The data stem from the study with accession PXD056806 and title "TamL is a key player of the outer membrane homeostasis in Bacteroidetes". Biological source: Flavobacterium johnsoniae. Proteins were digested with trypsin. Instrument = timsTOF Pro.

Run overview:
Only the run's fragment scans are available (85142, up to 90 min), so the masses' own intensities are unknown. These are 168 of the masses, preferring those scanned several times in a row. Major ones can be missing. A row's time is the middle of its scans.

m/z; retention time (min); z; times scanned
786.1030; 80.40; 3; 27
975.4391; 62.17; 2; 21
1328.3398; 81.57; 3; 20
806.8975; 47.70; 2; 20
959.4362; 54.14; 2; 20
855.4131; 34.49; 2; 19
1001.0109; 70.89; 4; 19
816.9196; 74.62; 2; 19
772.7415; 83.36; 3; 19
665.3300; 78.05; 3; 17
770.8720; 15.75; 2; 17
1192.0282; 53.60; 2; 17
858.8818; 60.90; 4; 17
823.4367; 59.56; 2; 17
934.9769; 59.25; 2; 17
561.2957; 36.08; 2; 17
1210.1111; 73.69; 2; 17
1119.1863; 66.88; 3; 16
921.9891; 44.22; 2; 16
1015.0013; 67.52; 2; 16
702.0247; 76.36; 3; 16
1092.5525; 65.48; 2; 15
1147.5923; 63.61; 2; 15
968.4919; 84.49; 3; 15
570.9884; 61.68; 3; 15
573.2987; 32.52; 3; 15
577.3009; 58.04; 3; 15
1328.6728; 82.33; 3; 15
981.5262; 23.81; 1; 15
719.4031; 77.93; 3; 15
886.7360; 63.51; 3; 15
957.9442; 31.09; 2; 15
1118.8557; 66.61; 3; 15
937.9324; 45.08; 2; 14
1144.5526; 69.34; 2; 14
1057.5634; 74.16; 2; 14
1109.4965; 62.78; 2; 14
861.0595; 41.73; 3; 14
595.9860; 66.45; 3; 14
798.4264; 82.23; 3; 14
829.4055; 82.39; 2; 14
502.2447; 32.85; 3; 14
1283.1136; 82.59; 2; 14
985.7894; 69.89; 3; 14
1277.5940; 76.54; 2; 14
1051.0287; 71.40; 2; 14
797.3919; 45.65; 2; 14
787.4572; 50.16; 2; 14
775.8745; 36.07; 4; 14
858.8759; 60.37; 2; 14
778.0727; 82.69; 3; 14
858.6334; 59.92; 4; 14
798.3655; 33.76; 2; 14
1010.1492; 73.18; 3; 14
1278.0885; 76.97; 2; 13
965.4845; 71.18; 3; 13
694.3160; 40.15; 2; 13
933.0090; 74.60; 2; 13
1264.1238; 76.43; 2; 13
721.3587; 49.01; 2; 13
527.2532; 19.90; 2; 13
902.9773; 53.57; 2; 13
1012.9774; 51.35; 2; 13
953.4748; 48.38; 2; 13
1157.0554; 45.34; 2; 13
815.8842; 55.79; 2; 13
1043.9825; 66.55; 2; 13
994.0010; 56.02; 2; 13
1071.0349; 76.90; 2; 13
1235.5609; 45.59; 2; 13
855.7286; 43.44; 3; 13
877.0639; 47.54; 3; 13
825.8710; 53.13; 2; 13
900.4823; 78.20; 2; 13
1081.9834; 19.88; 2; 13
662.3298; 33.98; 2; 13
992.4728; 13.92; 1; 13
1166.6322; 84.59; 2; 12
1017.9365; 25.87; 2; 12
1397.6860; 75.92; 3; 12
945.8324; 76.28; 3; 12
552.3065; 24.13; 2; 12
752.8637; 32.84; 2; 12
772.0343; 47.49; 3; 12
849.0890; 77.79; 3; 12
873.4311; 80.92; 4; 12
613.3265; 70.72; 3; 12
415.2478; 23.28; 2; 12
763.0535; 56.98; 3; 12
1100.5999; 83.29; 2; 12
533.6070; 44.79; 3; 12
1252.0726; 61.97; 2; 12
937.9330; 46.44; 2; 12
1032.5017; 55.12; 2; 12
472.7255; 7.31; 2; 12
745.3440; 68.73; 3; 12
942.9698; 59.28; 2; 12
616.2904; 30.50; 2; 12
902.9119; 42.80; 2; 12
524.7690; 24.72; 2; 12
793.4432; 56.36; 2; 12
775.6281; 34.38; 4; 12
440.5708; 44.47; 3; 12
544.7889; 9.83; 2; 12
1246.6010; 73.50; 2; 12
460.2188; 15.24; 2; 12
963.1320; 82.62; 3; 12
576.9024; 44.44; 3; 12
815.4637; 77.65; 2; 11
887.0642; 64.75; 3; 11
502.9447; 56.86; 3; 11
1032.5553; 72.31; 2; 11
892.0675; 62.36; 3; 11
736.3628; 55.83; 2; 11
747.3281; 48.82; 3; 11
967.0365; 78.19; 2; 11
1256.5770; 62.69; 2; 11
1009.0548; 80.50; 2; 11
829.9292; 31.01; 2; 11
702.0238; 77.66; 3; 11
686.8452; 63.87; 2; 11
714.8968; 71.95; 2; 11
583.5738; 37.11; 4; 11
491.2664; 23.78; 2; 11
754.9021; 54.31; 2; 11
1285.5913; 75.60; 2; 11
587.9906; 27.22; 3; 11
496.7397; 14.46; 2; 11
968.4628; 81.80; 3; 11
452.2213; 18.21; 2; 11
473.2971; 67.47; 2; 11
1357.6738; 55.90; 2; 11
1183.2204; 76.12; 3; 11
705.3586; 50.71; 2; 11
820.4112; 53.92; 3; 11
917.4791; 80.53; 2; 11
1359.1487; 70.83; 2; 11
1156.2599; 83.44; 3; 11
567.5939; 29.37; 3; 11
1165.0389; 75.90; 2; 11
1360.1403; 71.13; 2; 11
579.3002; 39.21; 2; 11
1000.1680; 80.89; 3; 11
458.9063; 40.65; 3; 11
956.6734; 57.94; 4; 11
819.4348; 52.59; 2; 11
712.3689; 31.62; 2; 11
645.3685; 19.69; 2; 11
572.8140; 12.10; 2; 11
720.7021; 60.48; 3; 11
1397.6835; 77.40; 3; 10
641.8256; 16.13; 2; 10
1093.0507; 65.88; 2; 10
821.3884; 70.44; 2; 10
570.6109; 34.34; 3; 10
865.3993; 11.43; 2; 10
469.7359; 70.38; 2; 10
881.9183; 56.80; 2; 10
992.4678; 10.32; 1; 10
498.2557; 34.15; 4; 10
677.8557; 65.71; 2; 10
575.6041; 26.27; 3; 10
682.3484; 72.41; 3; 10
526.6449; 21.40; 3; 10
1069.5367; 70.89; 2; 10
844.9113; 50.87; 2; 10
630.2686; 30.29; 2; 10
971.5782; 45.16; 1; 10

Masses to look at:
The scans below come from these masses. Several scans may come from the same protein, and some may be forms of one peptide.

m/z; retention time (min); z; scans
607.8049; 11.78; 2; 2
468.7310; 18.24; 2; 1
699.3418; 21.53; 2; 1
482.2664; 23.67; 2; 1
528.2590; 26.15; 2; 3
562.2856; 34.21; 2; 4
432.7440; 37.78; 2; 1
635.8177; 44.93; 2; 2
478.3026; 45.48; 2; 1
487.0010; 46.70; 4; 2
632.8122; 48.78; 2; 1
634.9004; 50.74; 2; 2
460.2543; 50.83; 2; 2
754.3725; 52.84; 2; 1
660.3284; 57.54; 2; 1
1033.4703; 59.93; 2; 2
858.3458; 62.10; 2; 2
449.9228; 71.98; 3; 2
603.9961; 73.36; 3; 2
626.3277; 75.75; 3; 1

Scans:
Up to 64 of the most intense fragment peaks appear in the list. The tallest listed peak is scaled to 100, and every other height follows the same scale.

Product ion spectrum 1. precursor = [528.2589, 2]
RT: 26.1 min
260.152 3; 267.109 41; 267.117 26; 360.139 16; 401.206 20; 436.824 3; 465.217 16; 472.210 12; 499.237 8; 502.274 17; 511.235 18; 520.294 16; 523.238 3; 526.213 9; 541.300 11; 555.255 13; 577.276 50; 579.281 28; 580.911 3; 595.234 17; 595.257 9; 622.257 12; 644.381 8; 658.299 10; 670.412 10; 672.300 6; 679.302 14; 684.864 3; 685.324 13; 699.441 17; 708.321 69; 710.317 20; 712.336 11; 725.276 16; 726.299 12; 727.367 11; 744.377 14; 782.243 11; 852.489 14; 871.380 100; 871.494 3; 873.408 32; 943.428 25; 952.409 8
Ranking: {"LAYMTEEAK": "strong"}
Ion assignments:
ion	m/z
y5	577.276
y6 +M	708.321
y7 +Y	871.380
internal-TEE	360.139

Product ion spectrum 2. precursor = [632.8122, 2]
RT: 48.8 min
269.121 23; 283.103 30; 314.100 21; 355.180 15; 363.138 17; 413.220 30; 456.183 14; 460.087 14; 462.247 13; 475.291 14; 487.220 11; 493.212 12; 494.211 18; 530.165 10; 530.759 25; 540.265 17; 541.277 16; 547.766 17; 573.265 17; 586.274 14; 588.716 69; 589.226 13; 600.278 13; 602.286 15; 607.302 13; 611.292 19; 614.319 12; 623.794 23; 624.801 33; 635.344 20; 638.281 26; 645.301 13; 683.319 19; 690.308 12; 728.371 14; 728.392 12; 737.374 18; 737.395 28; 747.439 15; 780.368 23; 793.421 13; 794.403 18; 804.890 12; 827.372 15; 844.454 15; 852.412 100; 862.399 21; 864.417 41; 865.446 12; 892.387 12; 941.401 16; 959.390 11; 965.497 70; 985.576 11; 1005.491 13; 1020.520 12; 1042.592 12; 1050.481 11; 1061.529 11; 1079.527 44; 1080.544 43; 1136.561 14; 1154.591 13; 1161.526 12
Ranking: {"NANIDFDTLNK": "very strong"}
Ion assignments:
ion	m/z
y4	475.291
y6 +FD	737.374
y7 +D	852.412
y8 +I	965.497
y9 +N	1079.527
y9^2	540.265
b4	413.220
y9-H2O	1061.529
b3-NH3	283.103

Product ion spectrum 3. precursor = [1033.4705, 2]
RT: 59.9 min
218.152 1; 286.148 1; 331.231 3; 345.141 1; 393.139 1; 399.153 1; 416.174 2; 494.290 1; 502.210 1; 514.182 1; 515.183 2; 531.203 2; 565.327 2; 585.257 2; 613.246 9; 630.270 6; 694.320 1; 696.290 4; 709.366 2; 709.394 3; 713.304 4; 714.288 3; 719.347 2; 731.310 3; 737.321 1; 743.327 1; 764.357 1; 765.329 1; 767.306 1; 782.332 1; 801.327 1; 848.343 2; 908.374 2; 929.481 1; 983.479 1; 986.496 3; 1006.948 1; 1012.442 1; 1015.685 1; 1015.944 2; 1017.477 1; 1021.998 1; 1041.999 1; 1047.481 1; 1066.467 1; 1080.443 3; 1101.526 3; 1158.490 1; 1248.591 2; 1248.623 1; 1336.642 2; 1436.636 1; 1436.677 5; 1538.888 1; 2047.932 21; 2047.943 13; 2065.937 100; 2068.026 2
Ranking: {"QTDADVTSFDGGYGSAYLAK": "very strong"}
Ion assignments:
ion	m/z
y2 +AK	218.152
y3 +L	331.231
y4 +Y	494.290
y5 +A	565.327
y7 +GS	709.394
y9 +GY	929.481
y10 +G	986.496
y11 +D	1101.526
y12 +F	1248.591
y14 +TS	1436.677
b3 +QTD	345.141
b4 +A	416.174
b5 +D	531.203
b6 +V	630.270
b7 +T	731.310
b10 +SFD	1080.443
b4-NH3	399.153
b5-NH3	514.182
b6-NH3	613.246
b7-H2O	713.304
b7-NH3	714.288
b8-NH3	801.327
parent	2065.937
internal-DGGY	393.139

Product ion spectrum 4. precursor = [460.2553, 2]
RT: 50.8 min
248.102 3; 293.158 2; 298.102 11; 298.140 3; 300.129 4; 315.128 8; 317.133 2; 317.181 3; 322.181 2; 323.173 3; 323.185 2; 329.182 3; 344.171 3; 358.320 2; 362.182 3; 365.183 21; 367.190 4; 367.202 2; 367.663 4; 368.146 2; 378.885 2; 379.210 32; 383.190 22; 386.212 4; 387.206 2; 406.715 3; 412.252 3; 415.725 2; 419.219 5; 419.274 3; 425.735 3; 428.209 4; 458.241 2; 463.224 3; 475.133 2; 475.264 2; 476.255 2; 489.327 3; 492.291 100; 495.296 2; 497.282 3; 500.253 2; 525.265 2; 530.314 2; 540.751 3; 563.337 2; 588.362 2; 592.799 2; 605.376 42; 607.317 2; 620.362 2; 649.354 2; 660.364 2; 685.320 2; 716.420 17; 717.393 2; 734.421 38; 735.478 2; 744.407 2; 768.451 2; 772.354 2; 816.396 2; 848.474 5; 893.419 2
Ranking: {"ANEILGFR": "very strong"}
Ion assignments:
ion	m/z
y3 +GFR	379.210
y4 +L	492.291
y5 +I	605.376
y6 +E	734.421
y7 +N	848.474
b3 +ANE	315.128
b4 +I	428.209
y3-NH3	362.182
y4-NH3	475.264
y5-NH3	588.362
y6-H2O	716.420
y6-NH3	717.393
y7-H2O^2	415.725
b3-NH3	298.102

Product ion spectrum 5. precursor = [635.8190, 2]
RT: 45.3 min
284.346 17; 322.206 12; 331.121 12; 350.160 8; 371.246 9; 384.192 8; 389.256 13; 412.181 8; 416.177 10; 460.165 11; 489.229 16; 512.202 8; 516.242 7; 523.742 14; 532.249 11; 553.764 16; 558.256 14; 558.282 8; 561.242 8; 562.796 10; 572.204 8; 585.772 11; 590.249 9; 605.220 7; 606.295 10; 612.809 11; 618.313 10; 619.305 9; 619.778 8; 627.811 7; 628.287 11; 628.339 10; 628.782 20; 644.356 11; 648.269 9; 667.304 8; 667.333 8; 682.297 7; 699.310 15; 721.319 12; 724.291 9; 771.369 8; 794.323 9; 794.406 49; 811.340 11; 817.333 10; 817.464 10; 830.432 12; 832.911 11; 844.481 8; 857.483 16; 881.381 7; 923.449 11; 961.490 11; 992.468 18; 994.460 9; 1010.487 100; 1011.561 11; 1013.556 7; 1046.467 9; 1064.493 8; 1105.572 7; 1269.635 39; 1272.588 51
Ranking: {"FLEEKFESNK": "strong"}
Ion assignments:
ion	m/z
b6	794.406
b7 +E	923.449
b8 +S	1010.487
y5-H2O	606.295
y9-H2O	1105.572
b8-H2O	992.468
b9-H2O^2	553.764

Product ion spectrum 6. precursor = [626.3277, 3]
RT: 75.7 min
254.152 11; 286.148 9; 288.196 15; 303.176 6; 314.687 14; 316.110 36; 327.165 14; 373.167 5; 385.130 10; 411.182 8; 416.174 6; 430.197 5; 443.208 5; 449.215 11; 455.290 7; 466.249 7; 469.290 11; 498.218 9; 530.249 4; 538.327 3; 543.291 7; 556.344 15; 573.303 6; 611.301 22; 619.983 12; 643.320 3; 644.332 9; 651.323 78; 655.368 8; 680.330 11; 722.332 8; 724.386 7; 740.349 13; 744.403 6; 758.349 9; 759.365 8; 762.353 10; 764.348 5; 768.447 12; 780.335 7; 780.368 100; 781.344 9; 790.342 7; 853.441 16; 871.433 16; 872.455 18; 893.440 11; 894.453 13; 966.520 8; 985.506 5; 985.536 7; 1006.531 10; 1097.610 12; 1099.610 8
Ranking: {"IIDAEISELIEGQYQR": "strong"}
Ion assignments:
ion	m/z
y2 +QR	303.176
y3 +Y	466.249
y5 +GQ	651.323
y6 +E	780.368
y7 +I	893.440
y8 +L	1006.531
b6	655.368
b8 +SE	871.433
b10 +LI	1097.610
y2-NH3	286.148
y3-NH3	449.215
y6-H2O	762.353
b7-H2O	724.386
b8-H2O	853.441
b9-H2O	966.520

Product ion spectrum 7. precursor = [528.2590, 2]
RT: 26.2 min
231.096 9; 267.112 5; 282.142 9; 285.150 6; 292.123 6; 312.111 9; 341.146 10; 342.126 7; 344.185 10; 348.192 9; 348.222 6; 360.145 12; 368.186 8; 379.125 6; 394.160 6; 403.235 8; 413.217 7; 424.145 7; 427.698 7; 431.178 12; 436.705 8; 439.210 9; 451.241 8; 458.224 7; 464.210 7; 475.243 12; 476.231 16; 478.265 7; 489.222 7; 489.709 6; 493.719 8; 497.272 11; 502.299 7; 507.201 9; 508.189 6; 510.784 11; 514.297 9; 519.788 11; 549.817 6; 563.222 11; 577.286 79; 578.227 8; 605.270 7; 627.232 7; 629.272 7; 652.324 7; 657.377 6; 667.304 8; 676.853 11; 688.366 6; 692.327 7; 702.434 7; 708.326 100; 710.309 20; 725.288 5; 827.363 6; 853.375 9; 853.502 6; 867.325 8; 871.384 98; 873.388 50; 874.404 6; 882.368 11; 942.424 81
Same precursor as scan 1 and at about the same time. Recurring here: that scan's y5, y6 and y7.
Ranking: {"LAYMTEEAK": "very strong"}
Ion assignments:
ion	m/z
y4	476.231
y5 +T	577.286
y6 +M	708.326
y7 +Y	871.384
y8 +A	942.424
b3 +LAY	348.192
y4-H2O	458.224
y7-H2O	853.375
internal-TE	231.096
internal-TEEA	431.178

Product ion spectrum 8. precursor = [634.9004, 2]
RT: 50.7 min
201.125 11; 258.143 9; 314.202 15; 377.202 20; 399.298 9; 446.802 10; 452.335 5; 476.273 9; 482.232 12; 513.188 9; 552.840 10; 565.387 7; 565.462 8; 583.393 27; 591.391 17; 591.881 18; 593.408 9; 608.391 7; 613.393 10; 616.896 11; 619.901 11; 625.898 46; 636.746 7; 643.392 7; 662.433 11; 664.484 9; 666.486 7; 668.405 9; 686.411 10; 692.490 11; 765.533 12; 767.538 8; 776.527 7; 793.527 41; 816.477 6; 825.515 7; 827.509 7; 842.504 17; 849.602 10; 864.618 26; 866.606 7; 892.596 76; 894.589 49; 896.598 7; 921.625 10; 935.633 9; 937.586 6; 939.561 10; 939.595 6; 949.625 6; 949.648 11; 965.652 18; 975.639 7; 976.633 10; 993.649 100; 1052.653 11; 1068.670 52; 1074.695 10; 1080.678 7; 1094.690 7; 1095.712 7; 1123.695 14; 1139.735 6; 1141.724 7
Ranking: {"SIIIRPIVTEK": "very strong"}
Ion assignments:
ion	m/z
y3 +TEK	377.202
y4 +V	476.273
y6 +PI	686.411
y7 +R	842.504
y9 +II	1068.670
y10^2 +I	591.391
b2 +SI	201.125
b3 +I	314.202
b5 +IR	583.393
b7 +PI	793.527
b8 +V	892.596
b8^2	446.802
b9 +T	993.649
y2-H2O	258.143
y6-H2O	668.405
y8-H2O	937.586
b5-H2O	565.387
b6-H2O	662.433
b9-H2O	975.639
b9-NH3	976.633
b10-H2O^2	552.840
a7	765.533
a9	965.652
parent-H2O^2	625.898

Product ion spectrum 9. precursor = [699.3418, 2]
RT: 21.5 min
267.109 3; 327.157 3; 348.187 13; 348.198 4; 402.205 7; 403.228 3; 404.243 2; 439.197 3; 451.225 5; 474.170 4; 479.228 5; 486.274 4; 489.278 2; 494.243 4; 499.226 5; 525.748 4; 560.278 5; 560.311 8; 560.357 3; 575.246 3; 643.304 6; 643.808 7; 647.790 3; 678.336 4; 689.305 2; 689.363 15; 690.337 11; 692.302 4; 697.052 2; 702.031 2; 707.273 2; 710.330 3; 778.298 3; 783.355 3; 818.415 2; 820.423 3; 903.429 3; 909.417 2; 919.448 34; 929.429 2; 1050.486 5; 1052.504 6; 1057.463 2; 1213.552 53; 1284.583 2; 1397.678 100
Relative to scan 7, this peptide measures about 342.17 Da heavier. Shared peaks include scan 7's b3. Moved by the same mass: that scan's y4 to 818.415 (y7 here), y5 to 919.448 (y8 here), y6 to 1050.486 (y9 here), y7 to 1213.552 (y10 here), y8 to 1284.583 (y11 here).
Ranking: {"LAYMTEEAKEGR": "very strong"}
Ion assignments:
ion	m/z
y4	489.278
y5 +A	560.311
y6 +E	689.363
y7 +E	818.415
y8 +T	919.448
y9 +M	1050.486
y9^2	525.748
y10 +Y	1213.552
y11 +A	1284.583
b3 +LAY	348.187
b4 +M	479.228
b8	909.417
y8-H2O^2	451.225
parent-H2O^2	690.337
parent	1397.678

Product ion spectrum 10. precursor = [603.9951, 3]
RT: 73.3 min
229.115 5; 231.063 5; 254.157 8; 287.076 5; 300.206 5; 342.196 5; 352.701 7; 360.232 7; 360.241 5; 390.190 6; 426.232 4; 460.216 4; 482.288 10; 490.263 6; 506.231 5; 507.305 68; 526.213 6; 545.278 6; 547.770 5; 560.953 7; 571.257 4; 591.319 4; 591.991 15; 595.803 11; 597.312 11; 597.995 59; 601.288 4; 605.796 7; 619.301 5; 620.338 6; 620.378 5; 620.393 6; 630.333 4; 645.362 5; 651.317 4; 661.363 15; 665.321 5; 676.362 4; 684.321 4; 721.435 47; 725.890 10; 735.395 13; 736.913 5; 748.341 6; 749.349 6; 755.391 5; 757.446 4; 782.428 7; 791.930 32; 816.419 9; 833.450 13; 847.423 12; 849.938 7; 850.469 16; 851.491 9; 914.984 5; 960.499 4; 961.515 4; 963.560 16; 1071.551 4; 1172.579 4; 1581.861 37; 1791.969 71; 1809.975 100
Ranking: {"EVIFKDDLETIFGKR": "very strong"}
Ion assignments:
ion	m/z
y3 +GKR	360.232
y4 +F	507.305
y4^2	254.157
y5 +I	620.393
y6 +T	721.435
y7 +E	850.469
y8 +L	963.560
y8^2	482.288
y10^2 +DD	597.312
y11^2 +K	661.363
y12^3 +F	490.263
y13 +I	1581.861
b2 +EV	229.115
b3 +I	342.196
b7	847.423
b8 +L	960.499
b9^2 +E	545.278
b10^2 +T	595.803
b12^2 +IF	725.890
y7-NH3	833.450
y13-H2O^2	782.428
b9-H2O	1071.551
b10-H2O	1172.579
parent-H2O^3	597.995
parent	1809.975
internal-DD	231.063

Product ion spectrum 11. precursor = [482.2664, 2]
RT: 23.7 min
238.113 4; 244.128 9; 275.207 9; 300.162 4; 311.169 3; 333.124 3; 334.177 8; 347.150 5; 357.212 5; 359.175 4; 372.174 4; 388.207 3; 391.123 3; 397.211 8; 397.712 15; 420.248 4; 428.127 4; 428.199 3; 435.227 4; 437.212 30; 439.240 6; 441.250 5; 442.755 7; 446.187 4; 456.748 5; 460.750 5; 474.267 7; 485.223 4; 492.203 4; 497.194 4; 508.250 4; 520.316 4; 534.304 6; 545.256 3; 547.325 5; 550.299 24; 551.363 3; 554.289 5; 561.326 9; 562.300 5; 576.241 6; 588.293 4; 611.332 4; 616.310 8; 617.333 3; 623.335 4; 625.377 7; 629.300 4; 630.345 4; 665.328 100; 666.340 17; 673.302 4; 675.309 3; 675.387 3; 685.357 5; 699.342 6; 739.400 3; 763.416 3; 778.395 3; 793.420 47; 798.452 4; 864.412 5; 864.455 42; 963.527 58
Ranking: {"VAKDIFDR": "very strong"}
Ion assignments:
ion	m/z
y3 +FDR	437.212
y4 +I	550.299
y5 +D	665.328
y6 +K	793.420
y6^2	397.211
y7 +A	864.455
y6-H2O^2	388.207
parent	963.527
internal-KD	244.128
internal-KDI	357.212

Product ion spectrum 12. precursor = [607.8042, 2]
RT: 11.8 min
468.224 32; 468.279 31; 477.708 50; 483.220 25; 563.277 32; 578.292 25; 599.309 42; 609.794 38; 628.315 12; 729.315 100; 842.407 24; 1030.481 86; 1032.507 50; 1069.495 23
Ranking: {"ALSTLNEDHSK": "strong"}
Ion assignments:
ion	m/z
y6	729.315
y7 +L	842.407
y9 +ST	1030.481
y4-H2O	468.224
y10-H2O^2	563.277
b5-H2O	468.279

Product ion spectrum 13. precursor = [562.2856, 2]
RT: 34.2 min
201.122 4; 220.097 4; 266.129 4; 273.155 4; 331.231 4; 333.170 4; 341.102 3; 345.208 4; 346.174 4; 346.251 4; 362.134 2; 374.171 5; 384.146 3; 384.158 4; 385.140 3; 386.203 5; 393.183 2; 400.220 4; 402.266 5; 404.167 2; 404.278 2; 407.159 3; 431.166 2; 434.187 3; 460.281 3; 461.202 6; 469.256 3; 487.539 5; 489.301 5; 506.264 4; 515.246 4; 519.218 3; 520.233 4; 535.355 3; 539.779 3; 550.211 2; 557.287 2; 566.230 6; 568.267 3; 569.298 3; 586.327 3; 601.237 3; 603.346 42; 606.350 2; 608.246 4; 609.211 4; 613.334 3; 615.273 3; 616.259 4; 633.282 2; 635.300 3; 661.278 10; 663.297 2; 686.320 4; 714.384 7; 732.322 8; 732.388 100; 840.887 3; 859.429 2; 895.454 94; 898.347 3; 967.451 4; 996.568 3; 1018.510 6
Ranking: {"DLYENSALAK": "very strong"}
Ion assignments:
ion	m/z
y3 +LAK	331.231
y4 +A	402.266
y5 +S	489.301
y6 +N	603.346
y7 +E	732.388
y8 +Y	895.454
y6-NH3	586.327
y7-H2O	714.384
b3-H2O	374.171
a2	201.122
internal-NSAL	386.203

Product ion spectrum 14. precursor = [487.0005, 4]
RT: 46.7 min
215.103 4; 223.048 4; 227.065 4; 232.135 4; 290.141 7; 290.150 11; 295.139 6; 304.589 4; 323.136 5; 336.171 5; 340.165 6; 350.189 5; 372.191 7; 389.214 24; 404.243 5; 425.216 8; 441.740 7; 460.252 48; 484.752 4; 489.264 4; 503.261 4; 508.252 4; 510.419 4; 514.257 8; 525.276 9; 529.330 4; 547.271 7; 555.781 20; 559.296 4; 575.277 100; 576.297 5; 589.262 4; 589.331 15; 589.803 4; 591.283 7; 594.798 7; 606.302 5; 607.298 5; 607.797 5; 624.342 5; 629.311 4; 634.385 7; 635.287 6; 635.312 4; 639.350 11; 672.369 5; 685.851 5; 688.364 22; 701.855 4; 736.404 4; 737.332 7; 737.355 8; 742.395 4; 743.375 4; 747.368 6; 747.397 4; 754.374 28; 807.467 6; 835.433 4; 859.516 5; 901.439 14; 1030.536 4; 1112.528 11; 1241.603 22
Ranking: {"NNKPAVDKQDFLDAVDR": "very strong"}
Ion assignments:
ion	m/z
y2 +DR	290.150
y3 +V	389.214
y4 +A	460.252
y5 +D	575.277
y6 +L	688.364
y7 +F	835.433
b5	525.276
b6 +V	624.342
b10^2	555.781
b11^2 +F	629.311
b12^2 +L	685.851
b13^2 +D	743.375
y3-NH3	372.191
y6-NH3^2	336.171
y10-H2O^2	594.798
y12-H2O^2	701.855
b3-NH3	340.165
b5-NH3	508.252
b9-H2O^2	489.264
b10-NH3^2	547.271
internal-VD	215.103
internal-PAVDKQ	639.350

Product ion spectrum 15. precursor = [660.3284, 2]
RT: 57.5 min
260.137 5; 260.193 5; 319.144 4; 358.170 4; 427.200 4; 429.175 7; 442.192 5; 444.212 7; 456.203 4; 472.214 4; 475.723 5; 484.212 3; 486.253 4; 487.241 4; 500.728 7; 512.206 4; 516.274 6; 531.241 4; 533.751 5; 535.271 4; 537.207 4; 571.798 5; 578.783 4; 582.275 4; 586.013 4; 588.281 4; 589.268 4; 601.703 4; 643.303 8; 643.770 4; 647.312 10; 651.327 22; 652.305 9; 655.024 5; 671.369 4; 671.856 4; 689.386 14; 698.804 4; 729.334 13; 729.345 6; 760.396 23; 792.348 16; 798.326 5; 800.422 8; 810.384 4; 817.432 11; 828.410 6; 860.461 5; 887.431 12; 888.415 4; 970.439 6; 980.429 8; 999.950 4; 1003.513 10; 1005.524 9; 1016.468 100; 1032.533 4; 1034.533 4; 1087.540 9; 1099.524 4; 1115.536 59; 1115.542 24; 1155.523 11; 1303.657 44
Ranking: {"TWDKNLEEVVS": "strong"}
Ion assignments:
ion	m/z
y9	1032.533
b7	887.431
b7^2	444.212
b8 +E	1016.468
b9 +V	1115.536
a2	260.137
a9	1087.540
parent-H2O^2	651.327
internal-DKN	358.170

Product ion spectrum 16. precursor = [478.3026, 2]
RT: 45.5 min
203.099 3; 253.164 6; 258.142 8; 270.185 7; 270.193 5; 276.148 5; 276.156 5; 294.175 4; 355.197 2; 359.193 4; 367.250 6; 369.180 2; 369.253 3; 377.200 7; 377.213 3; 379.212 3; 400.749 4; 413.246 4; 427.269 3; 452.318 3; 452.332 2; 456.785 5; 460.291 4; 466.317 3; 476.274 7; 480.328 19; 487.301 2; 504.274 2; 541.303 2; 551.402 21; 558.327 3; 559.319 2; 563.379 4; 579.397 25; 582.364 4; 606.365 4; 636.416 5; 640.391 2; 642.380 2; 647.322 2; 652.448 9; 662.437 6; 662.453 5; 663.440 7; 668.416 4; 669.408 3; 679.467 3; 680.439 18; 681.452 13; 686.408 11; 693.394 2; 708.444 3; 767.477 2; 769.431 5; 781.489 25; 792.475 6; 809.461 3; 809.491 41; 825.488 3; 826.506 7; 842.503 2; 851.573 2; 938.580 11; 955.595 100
Relative to scan 8, this peptide measures about 313.20 Da lighter. Recurring here: that scan's y3, y4, y6 and y7. Shifted by that mass: scan 8's b5 to 270.193 (b2 here), b7 to 480.328 (b4 here), b8 to 579.397 (b5 here), b9 to 680.439 (b6 here).
Ranking: {"IRPIVTEK": "very strong"}
Ion assignments:
ion	m/z
y2 +EK	276.156
y3 +T	377.200
y4 +V	476.274
y6 +PI	686.408
y7 +R	842.503
b2 +IR	270.193
b3 +P	367.250
b4 +I	480.328
b5 +V	579.397
b6 +T	680.439
b7 +E	809.491
y2-H2O	258.142
y3-H2O	359.193
y7-NH3	825.488
y7-NH3^2	413.246
b2-NH3	253.164
b6-H2O	662.437
b7-NH3	792.475
a4	452.332
a5	551.402
a6	652.448
a7	781.489
parent	955.595
internal-RPIV	466.317

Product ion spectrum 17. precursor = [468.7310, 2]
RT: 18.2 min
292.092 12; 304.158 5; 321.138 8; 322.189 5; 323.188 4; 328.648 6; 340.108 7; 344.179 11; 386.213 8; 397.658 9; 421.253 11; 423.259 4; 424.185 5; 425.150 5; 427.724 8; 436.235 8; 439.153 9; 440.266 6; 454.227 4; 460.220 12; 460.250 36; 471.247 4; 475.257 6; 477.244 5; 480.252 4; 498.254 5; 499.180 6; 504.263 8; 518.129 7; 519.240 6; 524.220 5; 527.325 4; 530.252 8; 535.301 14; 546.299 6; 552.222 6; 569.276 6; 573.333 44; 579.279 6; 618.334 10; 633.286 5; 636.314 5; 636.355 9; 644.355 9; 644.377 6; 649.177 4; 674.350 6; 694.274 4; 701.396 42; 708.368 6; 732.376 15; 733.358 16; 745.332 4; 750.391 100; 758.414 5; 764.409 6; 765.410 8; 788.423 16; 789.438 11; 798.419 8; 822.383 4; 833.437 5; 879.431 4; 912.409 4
Ranking: {"GENTNVFR": "very strong"}
Ion assignments:
ion	m/z
y2 +FR	322.189
y3 +V	421.253
y4 +N	535.301
y5 +T	636.355
y6 +N	750.391
y7 +E	879.431
y5-H2O	618.334
y6-H2O	732.376
y6-NH3	733.358
b5-NH3	499.180
parent-NH3^2	460.220

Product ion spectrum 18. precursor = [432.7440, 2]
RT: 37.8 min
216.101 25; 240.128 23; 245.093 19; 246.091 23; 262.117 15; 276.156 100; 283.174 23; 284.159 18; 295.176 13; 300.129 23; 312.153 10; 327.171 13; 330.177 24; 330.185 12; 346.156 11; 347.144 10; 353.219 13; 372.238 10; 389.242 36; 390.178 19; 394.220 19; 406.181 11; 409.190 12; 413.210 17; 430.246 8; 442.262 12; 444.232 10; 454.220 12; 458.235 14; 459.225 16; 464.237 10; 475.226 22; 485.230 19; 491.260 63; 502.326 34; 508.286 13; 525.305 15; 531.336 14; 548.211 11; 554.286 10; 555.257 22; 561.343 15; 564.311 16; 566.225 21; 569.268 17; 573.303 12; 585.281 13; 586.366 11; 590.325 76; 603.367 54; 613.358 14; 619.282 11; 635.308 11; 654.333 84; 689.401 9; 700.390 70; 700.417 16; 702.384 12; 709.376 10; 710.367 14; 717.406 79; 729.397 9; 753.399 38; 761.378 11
Ranking: {"FNTLLEK": "very strong"}
Ion assignments:
ion	m/z
y2 +EK	276.156
y3 +L	389.242
y4 +L	502.326
y5 +T	603.367
y6 +N	717.406
b2 +FN	262.117
y6-NH3	700.390
b2-NH3	245.093
b4-H2O	458.235
b4-NH3	459.225

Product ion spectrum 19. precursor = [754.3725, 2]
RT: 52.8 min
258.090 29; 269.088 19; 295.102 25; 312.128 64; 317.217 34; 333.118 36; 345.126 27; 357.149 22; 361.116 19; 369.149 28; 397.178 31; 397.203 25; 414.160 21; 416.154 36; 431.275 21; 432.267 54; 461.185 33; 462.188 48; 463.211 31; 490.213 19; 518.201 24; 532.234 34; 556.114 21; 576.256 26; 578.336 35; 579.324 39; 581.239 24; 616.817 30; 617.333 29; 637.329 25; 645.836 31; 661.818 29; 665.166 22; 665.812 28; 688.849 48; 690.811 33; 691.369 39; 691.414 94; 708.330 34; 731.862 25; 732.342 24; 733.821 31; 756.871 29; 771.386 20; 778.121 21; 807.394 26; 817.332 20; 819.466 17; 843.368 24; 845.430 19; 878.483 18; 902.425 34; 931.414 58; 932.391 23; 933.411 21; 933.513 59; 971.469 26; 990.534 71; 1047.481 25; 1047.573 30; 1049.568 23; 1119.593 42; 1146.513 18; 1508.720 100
Ranking: {"MSGGGAGGGGQIFNIGK": "very strong"}
Ion assignments:
ion	m/z
y3 +IGK	317.217
y5 +FN	578.336
y6 +I	691.414
y7 +Q	819.466
y9 +GG	933.513
y10 +G	990.534
y11 +G	1047.573
y14^2 +GGA	616.817
y16^2 +SG	688.849
b4	333.118
b6 +GA	461.185
b7 +G	518.201
b11	817.332
b3-H2O	258.090

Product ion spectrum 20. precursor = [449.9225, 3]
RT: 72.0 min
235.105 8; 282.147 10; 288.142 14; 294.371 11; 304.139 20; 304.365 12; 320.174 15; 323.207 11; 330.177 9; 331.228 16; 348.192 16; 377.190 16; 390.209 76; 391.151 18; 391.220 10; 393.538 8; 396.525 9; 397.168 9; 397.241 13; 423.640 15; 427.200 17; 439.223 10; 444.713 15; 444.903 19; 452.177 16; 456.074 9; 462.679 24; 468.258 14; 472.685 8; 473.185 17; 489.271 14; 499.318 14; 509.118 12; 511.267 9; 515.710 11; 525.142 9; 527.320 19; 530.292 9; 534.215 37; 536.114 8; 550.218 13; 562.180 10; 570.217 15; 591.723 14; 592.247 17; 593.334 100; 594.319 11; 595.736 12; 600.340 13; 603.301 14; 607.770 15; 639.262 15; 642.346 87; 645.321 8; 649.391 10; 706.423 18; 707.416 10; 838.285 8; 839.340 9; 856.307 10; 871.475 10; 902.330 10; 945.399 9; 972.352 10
Ranking: {"KVEGLDLDFLAK": "strong"}
Ion assignments:
ion	m/z
y3 +LAK	331.228
y5 +DF	593.334
y6 +L	706.423
b5	527.320
b6 +D	642.346
internal-LDFL	489.271

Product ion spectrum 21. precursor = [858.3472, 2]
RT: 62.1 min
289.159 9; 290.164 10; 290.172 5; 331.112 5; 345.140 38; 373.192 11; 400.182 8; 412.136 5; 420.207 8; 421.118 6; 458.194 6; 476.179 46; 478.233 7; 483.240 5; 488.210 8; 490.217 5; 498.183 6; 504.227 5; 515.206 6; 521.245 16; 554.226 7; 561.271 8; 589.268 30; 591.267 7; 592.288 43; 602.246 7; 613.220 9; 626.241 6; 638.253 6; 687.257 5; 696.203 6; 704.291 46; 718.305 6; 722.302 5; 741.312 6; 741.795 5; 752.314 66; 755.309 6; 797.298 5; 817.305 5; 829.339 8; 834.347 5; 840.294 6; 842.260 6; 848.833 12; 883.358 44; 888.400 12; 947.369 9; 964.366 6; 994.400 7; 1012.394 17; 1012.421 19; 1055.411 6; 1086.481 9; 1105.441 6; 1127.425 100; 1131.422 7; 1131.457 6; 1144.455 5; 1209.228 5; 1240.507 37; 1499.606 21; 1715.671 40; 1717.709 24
Ranking: {"TDQMLDEMC[Carbamidomethyl]ATMGGR": "very strong"}
Ion assignments:
ion	m/z
y3 +GGR	289.159
y4 +M	420.207
y5 +T	521.245
y6 +A	592.288
y7 +C[Carbamidomethyl]	752.314
y8 +M	883.358
y9 +E	1012.394
y10 +D	1127.425
y11 +L	1240.507
y13 +QM	1499.606
b3 +TDQ	345.140
b4 +M	476.179
b5 +L	589.268
b6 +D	704.291
b8 +EM	964.366
y5-NH3	504.227
y9-H2O	994.400
y9-NH3^2	498.183
y13-H2O^2	741.312
y13-NH3^2	741.795
b6-NH3	687.257
a5	561.271
parent	1715.671
internal-QML	373.192
internal-EMC[Carbamidomethyl]	421.118

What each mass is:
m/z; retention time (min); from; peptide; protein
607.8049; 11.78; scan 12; ALSTLNEDHSK; Beta-ketoacyl-ACP synthase II (A5FBV0)
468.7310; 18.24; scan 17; GENTNVFR; Permease YjgP/YjgQ family protein (A5FNY9)
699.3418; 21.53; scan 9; LAYMTEEAKEGR; menB
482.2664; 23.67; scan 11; VAKDIFDR; ftsH
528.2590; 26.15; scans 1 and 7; LAYMTEEAK; menB
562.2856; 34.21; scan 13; DLYENSALAK; Malonyl CoA-acyl carrier protein transacylase (A5FJ54)
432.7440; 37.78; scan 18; FNTLLEK; ftsH
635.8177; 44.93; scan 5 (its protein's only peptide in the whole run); FLEEKFESNK; Relaxase/Mobilisation nuclease domain-containing protein (A0A1M5Q5N6) (rests on one peptide)
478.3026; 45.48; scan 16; IRPIVTEK; rplW
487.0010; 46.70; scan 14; NNKPAVDKQDFLDAVDR; ftsH
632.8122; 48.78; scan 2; NANIDFDTLNK; Beta-ketoacyl-ACP synthase II (A5FBV0)
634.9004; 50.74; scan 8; SIIIRPIVTEK; rplW
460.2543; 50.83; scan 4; ANEILGFR; Malonyl CoA-acyl carrier protein transacylase (A5FJ54)
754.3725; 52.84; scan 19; MSGGGAGGGGQIFNIGK; ftsH
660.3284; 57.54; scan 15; TWDKNLEEVVS; ftsH
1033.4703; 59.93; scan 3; QTDADVTSFDGGYGSAYLAK; menB
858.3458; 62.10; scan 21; TDQMLDEMC[Carbamidomethyl]ATMGGR; ftsH
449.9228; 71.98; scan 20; KVEGLDLDFLAK; ftsH
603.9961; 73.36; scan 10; EVIFKDDLETIFGKR; ftsH
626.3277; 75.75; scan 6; IIDAEISELIEGQYQR; ftsH

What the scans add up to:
- Scans 1, 3, 7 and 9: 3 peptides of 1,4-dihydroxy-2-naphthoyl-CoA synthase (menB, A0A1M5V0Q3). These scans cover residues 146-165 and 248-259 of its 277 residues.
- Scans 2 and 12: 2 peptides of Beta-ketoacyl-ACP synthase II (Fjoh_4313, A5FBV0). These scans cover residues 272-282 and 393-403 of its 600 residues.
- Scans 4 and 13: 2 peptides of Malonyl CoA-acyl carrier protein transacylase (Fjoh_1730, A5FJ54). These scans cover residues 19-28 and 34-41 of its 290 residues.
- Scans 6, 10, 11, 14, 15, 18, 19, 20 and 21: 9 peptides of ATP-dependent zinc metalloprotease FtsH (ftsH, A5FGN4). These scans cover residues 50-56, 87-94, 159-175, 381-392, 416-432, 499-513, 578-593 and 616-641 of its 641 residues.
- Scans 8 and 16: 2 peptides of Large ribosomal subunit protein uL23 (rplW, A0A1J7BX85). These scans cover residues 2-12 of its 96 residues.